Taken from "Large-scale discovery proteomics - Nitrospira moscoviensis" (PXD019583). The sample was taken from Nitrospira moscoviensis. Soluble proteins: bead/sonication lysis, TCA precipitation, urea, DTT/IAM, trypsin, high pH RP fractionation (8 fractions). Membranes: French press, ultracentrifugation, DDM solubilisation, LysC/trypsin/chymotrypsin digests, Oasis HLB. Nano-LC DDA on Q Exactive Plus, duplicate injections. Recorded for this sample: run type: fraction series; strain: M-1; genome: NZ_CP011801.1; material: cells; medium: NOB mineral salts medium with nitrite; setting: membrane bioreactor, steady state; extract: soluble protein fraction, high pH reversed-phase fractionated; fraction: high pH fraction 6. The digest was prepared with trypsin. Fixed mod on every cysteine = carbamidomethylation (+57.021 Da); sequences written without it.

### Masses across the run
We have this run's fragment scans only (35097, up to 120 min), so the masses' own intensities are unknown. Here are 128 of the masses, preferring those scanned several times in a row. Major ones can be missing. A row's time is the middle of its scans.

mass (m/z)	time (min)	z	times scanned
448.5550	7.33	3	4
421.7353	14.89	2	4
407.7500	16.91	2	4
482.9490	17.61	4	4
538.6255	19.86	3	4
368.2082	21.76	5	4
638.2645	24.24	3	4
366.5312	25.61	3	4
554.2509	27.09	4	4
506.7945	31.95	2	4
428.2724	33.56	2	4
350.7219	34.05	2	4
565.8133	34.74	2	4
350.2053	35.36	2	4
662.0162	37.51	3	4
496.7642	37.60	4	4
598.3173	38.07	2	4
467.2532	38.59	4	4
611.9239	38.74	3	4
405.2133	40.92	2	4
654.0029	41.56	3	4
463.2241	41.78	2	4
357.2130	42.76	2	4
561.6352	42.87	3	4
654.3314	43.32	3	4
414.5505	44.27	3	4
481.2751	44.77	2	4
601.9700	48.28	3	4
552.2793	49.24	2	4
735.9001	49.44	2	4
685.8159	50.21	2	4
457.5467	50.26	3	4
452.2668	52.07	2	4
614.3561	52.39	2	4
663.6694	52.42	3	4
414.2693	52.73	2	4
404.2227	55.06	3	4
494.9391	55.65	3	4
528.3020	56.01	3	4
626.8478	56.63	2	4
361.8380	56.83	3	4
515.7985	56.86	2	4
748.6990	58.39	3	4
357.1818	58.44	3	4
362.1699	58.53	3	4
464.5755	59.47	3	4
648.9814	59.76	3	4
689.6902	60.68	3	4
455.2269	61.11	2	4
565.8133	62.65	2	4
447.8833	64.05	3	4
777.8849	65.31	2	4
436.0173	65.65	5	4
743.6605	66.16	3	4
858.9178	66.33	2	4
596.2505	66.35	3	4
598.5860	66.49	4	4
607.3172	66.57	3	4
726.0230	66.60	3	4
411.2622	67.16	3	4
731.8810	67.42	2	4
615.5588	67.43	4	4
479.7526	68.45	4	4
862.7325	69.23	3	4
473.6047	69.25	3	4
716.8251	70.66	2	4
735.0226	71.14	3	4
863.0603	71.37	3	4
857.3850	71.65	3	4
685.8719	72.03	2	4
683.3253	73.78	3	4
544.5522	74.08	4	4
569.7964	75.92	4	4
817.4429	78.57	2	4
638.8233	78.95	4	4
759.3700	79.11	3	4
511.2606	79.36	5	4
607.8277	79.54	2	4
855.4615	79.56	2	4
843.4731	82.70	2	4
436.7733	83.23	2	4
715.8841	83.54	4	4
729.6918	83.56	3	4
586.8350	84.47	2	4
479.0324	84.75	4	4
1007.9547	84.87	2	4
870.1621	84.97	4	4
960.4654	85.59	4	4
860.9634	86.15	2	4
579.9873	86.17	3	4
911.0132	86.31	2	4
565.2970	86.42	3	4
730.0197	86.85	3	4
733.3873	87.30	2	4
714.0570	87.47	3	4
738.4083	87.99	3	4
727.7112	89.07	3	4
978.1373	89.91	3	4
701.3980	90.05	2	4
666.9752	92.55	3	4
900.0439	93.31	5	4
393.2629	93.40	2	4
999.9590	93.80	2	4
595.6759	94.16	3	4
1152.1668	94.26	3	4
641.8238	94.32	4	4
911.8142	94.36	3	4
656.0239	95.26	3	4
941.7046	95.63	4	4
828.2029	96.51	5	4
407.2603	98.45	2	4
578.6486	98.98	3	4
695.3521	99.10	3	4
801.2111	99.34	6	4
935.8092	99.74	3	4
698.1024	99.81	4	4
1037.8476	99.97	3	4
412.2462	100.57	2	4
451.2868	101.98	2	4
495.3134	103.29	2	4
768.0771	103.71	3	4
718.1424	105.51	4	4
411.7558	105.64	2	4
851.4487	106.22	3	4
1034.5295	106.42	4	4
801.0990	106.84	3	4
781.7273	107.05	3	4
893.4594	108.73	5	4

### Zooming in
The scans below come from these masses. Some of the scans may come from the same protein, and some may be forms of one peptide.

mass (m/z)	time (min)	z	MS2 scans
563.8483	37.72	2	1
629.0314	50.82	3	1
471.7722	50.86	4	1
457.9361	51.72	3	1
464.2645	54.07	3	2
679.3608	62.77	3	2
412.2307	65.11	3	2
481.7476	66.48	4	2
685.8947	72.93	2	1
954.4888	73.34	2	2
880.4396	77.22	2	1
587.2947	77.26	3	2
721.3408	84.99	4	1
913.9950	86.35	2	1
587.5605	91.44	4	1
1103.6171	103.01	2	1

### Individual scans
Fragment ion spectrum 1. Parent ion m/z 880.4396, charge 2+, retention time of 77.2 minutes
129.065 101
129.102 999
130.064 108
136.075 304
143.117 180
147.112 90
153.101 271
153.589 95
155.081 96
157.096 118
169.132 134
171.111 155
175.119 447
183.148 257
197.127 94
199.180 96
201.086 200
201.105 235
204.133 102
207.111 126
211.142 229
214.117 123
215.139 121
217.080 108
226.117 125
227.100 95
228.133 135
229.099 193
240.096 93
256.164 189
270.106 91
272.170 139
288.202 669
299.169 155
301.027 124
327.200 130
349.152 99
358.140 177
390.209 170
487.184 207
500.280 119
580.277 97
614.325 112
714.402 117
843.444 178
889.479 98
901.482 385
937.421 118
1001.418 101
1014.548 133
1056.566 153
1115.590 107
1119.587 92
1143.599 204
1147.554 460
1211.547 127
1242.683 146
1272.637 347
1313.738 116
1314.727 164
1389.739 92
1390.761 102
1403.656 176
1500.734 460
Peaks accounted for: 136.075 imm Y; 175.119 y1; 288.202 y2; 358.140 int. PME; 487.184 int. PMEE; 614.325 y4; 901.482 y7; 1014.548 y8; 1143.599 y9; 1272.637 y10; 1500.734 y12
Top candidate: MKPMEEISSLYYLR (0.95)
Protein: Homoserine dehydrogenase (hom, A0A0K2GJN8)

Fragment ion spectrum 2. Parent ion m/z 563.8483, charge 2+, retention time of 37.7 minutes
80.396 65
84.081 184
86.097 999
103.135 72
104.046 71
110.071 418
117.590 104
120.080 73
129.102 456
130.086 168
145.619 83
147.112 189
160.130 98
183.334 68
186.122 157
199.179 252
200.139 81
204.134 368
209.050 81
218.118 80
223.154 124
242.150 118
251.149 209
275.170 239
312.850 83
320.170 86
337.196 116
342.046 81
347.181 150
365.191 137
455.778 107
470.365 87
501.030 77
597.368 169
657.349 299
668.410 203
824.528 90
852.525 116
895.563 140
Peaks accounted for: 84.081 imm K-NH3; 86.097 imm L/I; 129.102 y1-H2O; 130.086 y1-NH3; 147.112 y1; 186.122 y2-H2O; 204.134 y2; 275.170 y3; 597.368 b5; 668.410 b6; 824.528 a8; 852.525 b8
Top candidate: RVILDAIAAGK (0.99)
Protein: Homoserine dehydrogenase (hom, A0A0K2GJN8)

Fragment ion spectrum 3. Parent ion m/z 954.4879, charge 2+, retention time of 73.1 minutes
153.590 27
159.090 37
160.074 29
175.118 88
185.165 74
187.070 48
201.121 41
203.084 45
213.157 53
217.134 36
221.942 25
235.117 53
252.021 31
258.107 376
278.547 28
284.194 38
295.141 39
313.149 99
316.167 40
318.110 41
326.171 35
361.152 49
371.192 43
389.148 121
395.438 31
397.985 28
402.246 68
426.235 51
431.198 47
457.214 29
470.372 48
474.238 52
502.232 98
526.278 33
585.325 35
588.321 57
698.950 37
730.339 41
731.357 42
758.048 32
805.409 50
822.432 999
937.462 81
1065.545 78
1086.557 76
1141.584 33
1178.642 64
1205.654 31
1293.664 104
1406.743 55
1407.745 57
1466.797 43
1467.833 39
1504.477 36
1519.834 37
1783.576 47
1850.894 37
Peaks accounted for: 159.090 imm W; 175.118 y1; 187.070 b2; 203.084 int. AM; 235.117 int. PH; 258.107 b3; 316.167 int. AML; 318.110 int. DAM; 361.152 a4; 389.148 b4; 402.246 y3; 474.238 a5; 502.232 b5; 588.321 y4; 730.339 b7; 805.409 y6-NH3; 822.432 y6; 937.462 y7; 1065.545 y8; 1086.557 b10; 1178.642 y9; 1293.664 y10; 1406.743 y11; 1407.745 y11 iso1; 1519.834 y12
Top candidate: ADAMLLDLKDPHWLNR (0.99)
Protein: HEAT repeat domain-containing protein (NITMOv2_4495, A0A0K2GJ17)

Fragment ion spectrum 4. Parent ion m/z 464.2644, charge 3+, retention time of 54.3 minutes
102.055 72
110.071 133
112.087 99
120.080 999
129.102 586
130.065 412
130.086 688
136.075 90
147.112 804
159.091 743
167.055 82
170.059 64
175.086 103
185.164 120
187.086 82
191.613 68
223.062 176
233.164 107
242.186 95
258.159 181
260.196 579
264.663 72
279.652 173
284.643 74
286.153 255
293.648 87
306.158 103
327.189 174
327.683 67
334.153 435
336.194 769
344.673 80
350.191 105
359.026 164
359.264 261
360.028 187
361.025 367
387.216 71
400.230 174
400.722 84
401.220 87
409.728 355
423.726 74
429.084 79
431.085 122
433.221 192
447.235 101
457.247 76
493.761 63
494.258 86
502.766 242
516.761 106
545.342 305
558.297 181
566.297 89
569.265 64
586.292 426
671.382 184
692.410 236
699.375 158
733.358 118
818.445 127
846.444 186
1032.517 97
Peaks accounted for: 102.055 imm E; 112.087 imm R-NH3; 120.080 imm F; 129.102 y1-H2O; 130.086 y1-NH3; 147.112 y1; 159.091 imm W; 191.613 b3-H2O++; 242.186 y2-H2O; 258.159 int. WV-CO; 260.196 y2; 264.663 y4-NH3++; 284.643 b5-H2O++; 286.153 int. WV; 293.648 b5++; 306.158 int. FW-CO; 334.153 int. FW; 350.191 b6++; 359.264 y3; 400.230 b3; 423.726 b7++; 433.221 int. FWV; 447.235 int. LFW; 457.247 b4; 516.761 b8++; 545.342 y4; 558.297 a5; 566.297 b9++; 569.265 b5-NH3; 586.292 b5; 671.382 a6; 692.410 y5; 699.375 b6; 818.445 a7; 846.444 b7; 1032.517 b8
Top candidate: RKDGELFWVIK (0.99)
Protein: Putative Monoheme cytochrome c (NITMOv2_3685, A0A0K2GHH6)

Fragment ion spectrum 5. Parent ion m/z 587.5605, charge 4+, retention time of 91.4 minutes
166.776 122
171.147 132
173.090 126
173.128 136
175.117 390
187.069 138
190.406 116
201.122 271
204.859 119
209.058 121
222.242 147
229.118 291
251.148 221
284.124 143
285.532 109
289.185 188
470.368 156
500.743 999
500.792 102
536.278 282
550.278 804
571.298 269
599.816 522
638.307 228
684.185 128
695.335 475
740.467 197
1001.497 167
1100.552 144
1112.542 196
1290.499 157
Peaks accounted for: 201.122 y2-NH3; 229.118 int. VE; 251.148 int. IH; 289.185 y3; 500.743 b9++; 550.278 b10++; 599.816 b11++; 638.307 y6; 695.335 y7
Top candidate: HVIHDPSVDVVVELIGGYEAAK (0.90)
Protein: Homoserine dehydrogenase (hom, A0A0K2GJN8)

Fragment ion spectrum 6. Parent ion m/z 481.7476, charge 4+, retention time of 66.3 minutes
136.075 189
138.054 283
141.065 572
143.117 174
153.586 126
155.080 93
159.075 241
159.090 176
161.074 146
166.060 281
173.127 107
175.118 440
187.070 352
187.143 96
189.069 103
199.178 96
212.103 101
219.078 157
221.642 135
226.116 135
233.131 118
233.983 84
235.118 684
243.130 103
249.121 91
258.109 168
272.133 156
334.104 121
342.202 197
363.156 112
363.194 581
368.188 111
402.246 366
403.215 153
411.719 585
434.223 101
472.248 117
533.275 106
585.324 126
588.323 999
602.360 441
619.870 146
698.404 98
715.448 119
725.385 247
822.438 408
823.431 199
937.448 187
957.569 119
Against scan 3, the neutral mass is about 16.00 Da heavier. Shared peaks include that scan's b2, b3, y1, y3, y4, y6 and y7.
Peaks accounted for: 159.075 a2; 159.090 imm W; 175.118 y1; 187.070 b2; 219.078 int. AM(ox); 235.118 int. PH; 258.109 b3; 272.133 y2-NH3; 334.104 int. DAM(ox); 342.202 int. LLD; 363.194 y5++; 402.246 y3; 403.215 y6-NH3++; 411.719 y6++; 533.275 y8++; 588.323 y4; 725.385 y5; 822.438 y6; 937.448 y7
Top candidate: ADAM(ox)LLDLKDPHWLNR (0.99)
Protein: HEAT repeat domain-containing protein (NITMOv2_4495, A0A0K2GJ17)

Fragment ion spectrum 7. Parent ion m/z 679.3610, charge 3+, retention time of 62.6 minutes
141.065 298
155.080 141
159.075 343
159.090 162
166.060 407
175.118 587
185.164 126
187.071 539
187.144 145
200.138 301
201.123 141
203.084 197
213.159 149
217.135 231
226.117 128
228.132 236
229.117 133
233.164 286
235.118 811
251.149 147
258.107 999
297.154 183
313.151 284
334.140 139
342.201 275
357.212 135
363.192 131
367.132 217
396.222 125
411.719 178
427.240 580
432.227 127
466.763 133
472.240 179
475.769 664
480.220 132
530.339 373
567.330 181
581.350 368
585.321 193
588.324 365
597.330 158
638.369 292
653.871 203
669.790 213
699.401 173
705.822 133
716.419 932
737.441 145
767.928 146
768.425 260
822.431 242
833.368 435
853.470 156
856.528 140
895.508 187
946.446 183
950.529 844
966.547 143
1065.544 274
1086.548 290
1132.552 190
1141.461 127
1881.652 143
Relative to scan 3, the neutral mass is about 128.10 Da heavier. The peaks in common include that scan's b2, b3 and b10. Shifted by that mass: scan 3's y3 to 530.339 (y4 here), y4 to 716.419 (y5 here), y6 to 950.529 (y7 here).
Peaks accounted for: 159.075 a2; 159.090 imm W; 187.071 b2; 200.138 int. LN-CO; 201.123 int. LD-CO; 203.084 int. AM; 228.132 int. LN; 229.117 int. LD; 235.118 int. PH; 258.107 b3; 342.201 int. LLD; 357.212 int. DLK; 427.240 y6++; 472.240 int. DLKD; 475.769 y7++; 530.339 y4; 588.324 y9-H2O++; 597.330 y9++; 653.871 y10++; 716.419 y5; 767.928 y12++; 768.425 y12++ iso1; 853.470 y6; 950.529 y7; 1086.548 b10
Top candidate: ADAMLLDLKDPHWLNRK (0.99)
Protein: HEAT repeat domain-containing protein (NITMOv2_4495, A0A0K2GJ17)

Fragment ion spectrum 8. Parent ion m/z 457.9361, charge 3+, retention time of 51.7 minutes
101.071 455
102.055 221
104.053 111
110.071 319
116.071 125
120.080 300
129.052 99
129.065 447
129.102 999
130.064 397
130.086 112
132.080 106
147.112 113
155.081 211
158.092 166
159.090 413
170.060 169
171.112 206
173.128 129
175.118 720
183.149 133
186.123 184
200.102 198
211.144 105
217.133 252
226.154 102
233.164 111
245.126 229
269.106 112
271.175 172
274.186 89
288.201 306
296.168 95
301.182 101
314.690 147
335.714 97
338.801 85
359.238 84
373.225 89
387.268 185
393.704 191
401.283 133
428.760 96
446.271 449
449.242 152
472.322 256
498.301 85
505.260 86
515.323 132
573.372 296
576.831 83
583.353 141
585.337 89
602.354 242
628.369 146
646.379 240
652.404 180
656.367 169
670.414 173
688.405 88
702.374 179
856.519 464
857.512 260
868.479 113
Peaks accounted for: 102.055 imm E; 120.080 imm F; 158.092 y1-NH3; 175.118 y1; 226.154 b2; 271.175 y2-NH3; 288.201 y2; 335.714 y6++; 373.225 b3; 401.283 y3; 472.322 y4; 573.372 y5; 652.404 y6-H2O; 670.414 y6; 702.374 b6; 868.479 y8-H2O
Top candidate: KPFISEPTALIR (0.99)
Protein: Homoserine dehydrogenase (hom, A0A0K2GJN8)

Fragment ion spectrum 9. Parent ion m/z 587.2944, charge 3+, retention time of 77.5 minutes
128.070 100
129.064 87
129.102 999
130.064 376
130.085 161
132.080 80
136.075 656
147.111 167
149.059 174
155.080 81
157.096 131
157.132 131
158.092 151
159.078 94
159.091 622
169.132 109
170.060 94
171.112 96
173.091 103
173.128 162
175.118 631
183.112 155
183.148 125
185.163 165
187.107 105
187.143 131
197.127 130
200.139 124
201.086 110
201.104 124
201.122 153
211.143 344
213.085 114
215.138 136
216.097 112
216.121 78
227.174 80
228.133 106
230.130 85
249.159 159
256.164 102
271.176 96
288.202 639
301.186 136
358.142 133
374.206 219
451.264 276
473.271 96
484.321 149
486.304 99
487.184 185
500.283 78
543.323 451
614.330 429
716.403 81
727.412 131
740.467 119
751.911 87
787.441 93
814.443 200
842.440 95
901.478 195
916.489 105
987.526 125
Same neutral mass as scan 1, in a different charge state and at about the same time. The peaks in common include that scan's y1, y2, y4 and y7.
Peaks accounted for: 136.075 imm Y; 158.092 y1-NH3; 175.118 y1; 271.176 y2-NH3; 288.202 y2; 358.142 int. PME; 451.264 y3; 487.184 int. PMEE; 614.330 y4; 727.412 y5; 814.443 y6; 901.478 y7
Top candidate: MKPMEEISSLYYLR (0.99)
Protein: Homoserine dehydrogenase (hom, A0A0K2GJN8)

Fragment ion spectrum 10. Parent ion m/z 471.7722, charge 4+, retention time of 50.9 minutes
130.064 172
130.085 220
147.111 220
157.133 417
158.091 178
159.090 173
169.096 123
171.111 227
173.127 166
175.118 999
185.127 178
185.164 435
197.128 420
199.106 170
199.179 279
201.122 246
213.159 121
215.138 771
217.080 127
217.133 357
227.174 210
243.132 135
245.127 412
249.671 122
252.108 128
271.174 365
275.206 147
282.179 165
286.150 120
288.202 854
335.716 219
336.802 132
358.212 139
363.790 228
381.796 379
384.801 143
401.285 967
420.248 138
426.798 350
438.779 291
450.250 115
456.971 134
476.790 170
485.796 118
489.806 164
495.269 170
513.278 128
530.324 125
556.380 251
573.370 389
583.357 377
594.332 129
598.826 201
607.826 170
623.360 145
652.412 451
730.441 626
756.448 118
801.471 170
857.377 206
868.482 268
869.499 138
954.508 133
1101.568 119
Relative to scan 8, the neutral mass is about 512.27 Da heavier. Recurring here: scan 8's y1, y2, y3, y5 and y6++.
Peaks accounted for: 158.091 y1-NH3; 175.118 y1; 215.138 a2; 243.132 b2; 271.174 y2-NH3; 288.202 y2; 335.716 y6++; 358.212 int. PFI; 401.285 y3; 495.269 b13+++; 513.278 b4; 573.370 y5; 598.826 b10-H2O++; 607.826 b10++; 623.360 b5-H2O; 652.412 y6-H2O; 869.499 y15-NH3++
Top candidate: EINRKPFISEPTALIR (0.90)
Protein: Homoserine dehydrogenase (hom, A0A0K2GJN8)

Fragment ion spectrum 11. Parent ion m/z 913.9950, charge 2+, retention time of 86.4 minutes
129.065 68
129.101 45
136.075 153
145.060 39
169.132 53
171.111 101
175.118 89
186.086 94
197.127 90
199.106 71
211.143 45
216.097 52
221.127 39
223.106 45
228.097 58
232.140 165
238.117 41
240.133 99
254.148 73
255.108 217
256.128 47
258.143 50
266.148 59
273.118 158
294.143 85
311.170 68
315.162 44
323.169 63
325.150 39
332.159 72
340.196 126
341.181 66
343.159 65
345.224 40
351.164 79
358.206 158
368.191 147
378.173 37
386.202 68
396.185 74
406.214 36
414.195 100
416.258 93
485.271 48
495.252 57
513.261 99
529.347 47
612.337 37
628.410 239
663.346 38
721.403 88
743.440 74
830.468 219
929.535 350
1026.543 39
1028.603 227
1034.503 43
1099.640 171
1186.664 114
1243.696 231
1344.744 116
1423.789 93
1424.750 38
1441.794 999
Peaks accounted for: 129.065 b2; 145.060 int. GS; 171.111 int. AV; 175.118 y1; 186.086 b3; 199.106 int. PT; 211.143 int. LP; 216.097 int. AGS; 232.140 y2; 238.117 int. PTG-H2O; 240.133 int. GSL-H2O; 255.108 b4-H2O; 256.128 int. PTG; 258.143 int. GSL; 273.118 b4; 343.159 int. PTGS; 345.224 y3; 358.206 a5; 368.191 b5-H2O; 386.202 b5; 414.195 int. PTGSA; 416.258 y4; 513.261 int. PTGSAV; 529.347 y5; 628.410 y6; 721.403 y15++; 743.440 y7; 830.468 y8; 929.535 y9; 1028.603 y10; 1099.640 y11; 1186.664 y12; 1243.696 y13; 1344.744 y14; 1423.789 y15-H2O; 1441.794 y15
Top candidate: GAGSLPTGSAVVSDVIAIGR (0.99)
Protein: Homoserine dehydrogenase (hom, A0A0K2GJN8)

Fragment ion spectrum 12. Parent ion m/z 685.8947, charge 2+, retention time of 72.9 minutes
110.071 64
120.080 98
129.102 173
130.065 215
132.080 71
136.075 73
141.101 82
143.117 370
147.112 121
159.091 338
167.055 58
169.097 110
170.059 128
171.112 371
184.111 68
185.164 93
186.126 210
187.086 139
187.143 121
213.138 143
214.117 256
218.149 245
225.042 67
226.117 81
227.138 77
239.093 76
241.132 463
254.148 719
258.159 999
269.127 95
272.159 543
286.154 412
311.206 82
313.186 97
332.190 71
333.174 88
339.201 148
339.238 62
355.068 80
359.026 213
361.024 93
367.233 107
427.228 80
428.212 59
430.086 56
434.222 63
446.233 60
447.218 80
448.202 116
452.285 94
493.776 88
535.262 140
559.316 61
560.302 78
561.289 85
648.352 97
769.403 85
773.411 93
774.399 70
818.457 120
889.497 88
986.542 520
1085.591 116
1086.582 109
Peaks accounted for: 129.102 y1-H2O; 143.117 a2; 147.112 y1; 171.112 b2; 218.149 y2; 226.117 int. PAG; 254.148 b3-H2O; 272.159 b3; 333.174 y3; 339.201 int. LPAG; 367.233 b4-H2O; 434.222 y4; 452.285 int. PAGLL; 493.776 y10++; 648.352 y6; 818.457 y8; 889.497 y9; 986.542 y10
Top candidate: GITLPAGLLTTDAK (0.99)
Protein: Homoserine dehydrogenase (hom, A0A0K2GJN8)

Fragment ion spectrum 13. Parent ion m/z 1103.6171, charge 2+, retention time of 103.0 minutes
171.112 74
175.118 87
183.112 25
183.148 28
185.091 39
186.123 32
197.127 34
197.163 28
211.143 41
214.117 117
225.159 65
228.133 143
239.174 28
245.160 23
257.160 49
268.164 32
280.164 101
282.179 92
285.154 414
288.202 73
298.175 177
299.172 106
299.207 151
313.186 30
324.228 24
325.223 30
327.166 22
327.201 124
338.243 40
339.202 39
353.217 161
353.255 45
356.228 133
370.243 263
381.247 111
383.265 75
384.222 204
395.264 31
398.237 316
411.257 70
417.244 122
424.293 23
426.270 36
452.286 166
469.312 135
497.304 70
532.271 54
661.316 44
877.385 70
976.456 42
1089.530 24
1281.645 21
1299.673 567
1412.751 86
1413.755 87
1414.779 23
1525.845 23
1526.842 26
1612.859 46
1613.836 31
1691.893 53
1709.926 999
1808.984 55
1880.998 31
Peaks accounted for: 171.112 b2; 175.118 y1; 183.148 int. IP-CO; 185.091 int. PS; 197.127 int. VP; 211.143 int. IP; 214.117 int. GGV; 228.133 b3; 268.164 int. AVP; 280.164 int. PSL-H2O; 285.154 int. GGVA; 288.202 y2; 298.175 int. PSL; 299.207 a4; 324.228 int. LIP; 327.201 b4; 370.243 a5; 398.237 b5; 411.257 int. PSLI; 417.244 y3; 469.312 a6; 497.304 b6; 532.271 y4; 661.316 y5; 877.385 y7; 976.456 y8; 1089.530 y9; 1299.673 y11; 1412.751 y12; 1413.755 y12 iso1; 1525.845 y13; 1526.842 y13 iso1; 1612.859 y14; 1691.893 y15-H2O; 1709.926 y15; 1808.984 y16
Top candidate: LGGVAVPSLIPLLVSEEDEIR (0.99)
Protein: HEAT repeat domain-containing protein (NITMOv2_4495, A0A0K2GJ17)

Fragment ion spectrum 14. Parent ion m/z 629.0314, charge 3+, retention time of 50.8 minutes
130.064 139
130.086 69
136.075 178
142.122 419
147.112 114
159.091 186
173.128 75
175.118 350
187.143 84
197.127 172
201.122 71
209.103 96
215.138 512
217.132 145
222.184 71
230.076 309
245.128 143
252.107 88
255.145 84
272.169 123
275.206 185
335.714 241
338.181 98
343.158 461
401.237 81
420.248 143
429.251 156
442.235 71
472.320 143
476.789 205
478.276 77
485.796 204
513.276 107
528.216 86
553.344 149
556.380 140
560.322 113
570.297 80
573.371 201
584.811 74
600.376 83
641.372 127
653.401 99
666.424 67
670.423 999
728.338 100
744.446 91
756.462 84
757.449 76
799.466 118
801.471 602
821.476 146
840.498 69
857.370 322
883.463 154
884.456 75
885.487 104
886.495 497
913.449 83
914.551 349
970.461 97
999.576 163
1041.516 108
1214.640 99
Peaks accounted for: 175.118 y1; 215.138 a2; 335.714 y6++; 472.320 y4; 513.276 b4; 573.371 y5; 641.372 b5; 653.401 y6-NH3; 670.423 y6; 799.466 y7; 821.476 y14++; 885.487 b7; 886.495 y8; 999.576 y9; 1214.640 b10
Top candidate: EINRKPFISEPTALIR at M+1 (0.90)
Protein: Homoserine dehydrogenase (hom, A0A0K2GJN8)

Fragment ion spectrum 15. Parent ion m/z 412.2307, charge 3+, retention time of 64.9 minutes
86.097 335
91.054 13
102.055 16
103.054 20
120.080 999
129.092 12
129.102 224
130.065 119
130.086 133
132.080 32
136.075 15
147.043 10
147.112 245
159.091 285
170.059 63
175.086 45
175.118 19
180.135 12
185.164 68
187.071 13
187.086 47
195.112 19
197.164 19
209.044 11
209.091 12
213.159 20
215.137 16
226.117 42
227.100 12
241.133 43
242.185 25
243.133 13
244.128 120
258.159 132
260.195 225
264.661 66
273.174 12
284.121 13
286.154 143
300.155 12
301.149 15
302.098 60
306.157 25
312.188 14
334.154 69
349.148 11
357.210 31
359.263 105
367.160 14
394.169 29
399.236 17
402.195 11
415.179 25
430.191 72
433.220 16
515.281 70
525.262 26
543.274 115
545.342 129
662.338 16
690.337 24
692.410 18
Compared with scan 4, this peptide measures about 156.10 Da lighter. Recurring here: that scan's y1, y2, y3, y4 and y5. Shifted by that mass: scan 4's b3 to 244.128 (b2 here), b4 to 301.149 (b3 here), b5 to 430.191 (b4 here), b6 to 543.274 (b5 here), b7 to 690.337 (b6 here).
Peaks accounted for: 86.097 imm L/I; 102.055 imm E; 120.080 imm F; 129.102 y1-H2O; 130.086 y1-NH3; 147.112 y1; 159.091 imm W; 180.135 y3++; 185.164 int. VI-CO; 187.071 int. GE; 213.159 int. VI; 215.137 int. EL-CO; 226.117 b2-H2O; 227.100 b2-NH3; 242.185 y2-H2O; 243.133 int. EL; 244.128 b2; 258.159 int. WV-CO; 260.195 y2; 264.661 y4-NH3++; 273.174 y4++; 284.121 b3-NH3; 286.154 int. WV; 300.155 int. GEL; 301.149 b3; 302.098 int. DGE; 306.157 int. FW-CO; 334.154 int. FW; 359.263 y3; 399.236 int. WVI; 402.195 a4; 415.179 int. DGEL; 430.191 b4; 433.220 int. FWV; 515.281 a5; 525.262 b5-H2O; 543.274 b5; 545.342 y4; 690.337 b6; 692.410 y5
Top candidate: KDGELFWVIK (0.99)
Protein: Putative Monoheme cytochrome c (NITMOv2_3685, A0A0K2GHH6)

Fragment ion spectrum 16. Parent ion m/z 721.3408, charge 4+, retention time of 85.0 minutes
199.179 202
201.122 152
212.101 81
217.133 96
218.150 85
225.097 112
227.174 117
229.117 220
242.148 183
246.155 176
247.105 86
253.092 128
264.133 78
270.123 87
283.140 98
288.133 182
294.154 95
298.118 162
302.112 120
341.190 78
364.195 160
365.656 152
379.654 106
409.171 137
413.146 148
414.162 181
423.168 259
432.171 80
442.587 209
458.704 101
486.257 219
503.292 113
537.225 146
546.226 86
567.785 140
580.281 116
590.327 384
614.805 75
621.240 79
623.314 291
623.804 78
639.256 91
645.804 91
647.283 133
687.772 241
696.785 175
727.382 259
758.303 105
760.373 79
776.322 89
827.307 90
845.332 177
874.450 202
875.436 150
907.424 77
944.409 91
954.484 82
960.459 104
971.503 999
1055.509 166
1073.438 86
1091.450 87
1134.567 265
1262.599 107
Peaks accounted for: nothing assigned
Top candidate: no reliable match

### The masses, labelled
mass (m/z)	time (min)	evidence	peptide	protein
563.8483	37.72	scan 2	RVILDAIAAGK	hom
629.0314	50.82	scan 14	EINRKPFISEPTALIR at M+1	hom
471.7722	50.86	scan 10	EINRKPFISEPTALIR	hom
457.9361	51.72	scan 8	KPFISEPTALIR	hom
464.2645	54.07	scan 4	RKDGELFWVIK	Putative Monoheme cytochrome c (A0A0K2GHH6)
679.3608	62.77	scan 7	ADAMLLDLKDPHWLNRK	HEAT repeat domain-containing protein (A0A0K2GJ17)
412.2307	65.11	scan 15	KDGELFWVIK	Putative Monoheme cytochrome c (A0A0K2GHH6)
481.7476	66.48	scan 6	ADAM(ox)LLDLKDPHWLNR	HEAT repeat domain-containing protein (A0A0K2GJ17)
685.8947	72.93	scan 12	GITLPAGLLTTDAK	hom
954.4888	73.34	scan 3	ADAMLLDLKDPHWLNR	HEAT repeat domain-containing protein (A0A0K2GJ17)
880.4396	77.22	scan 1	MKPMEEISSLYYLR	hom
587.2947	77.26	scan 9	MKPMEEISSLYYLR	hom
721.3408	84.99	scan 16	unlabelled	-
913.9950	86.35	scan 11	GAGSLPTGSAVVSDVIAIGR	hom
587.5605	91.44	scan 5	HVIHDPSVDVVVELIGGYEAAK	hom
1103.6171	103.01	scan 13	LGGVAVPSLIPLLVSEEDEIR	HEAT repeat domain-containing protein (A0A0K2GJ17)

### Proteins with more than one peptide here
- Scans 1, 2, 5, 8, 9, 10, 11, 12 and 14: 7 peptides of Homoserine dehydrogenase (hom, A0A0K2GJN8). These scans cover residues 53-99, 301-320, 345-358 and 416-431 of its 437 residues.
- Scans 3, 6, 7 and 13: 3 peptides of HEAT repeat domain-containing protein (NITMOv2_4495, A0A0K2GJ17). These scans cover residues 101-117 and 157-177 of its 235 residues.
- Scans 4 and 15: 2 peptides of Putative Monoheme cytochrome c (NITMOv2_3685, A0A0K2GHH6). These scans cover residues 103-113 of its 149 residues.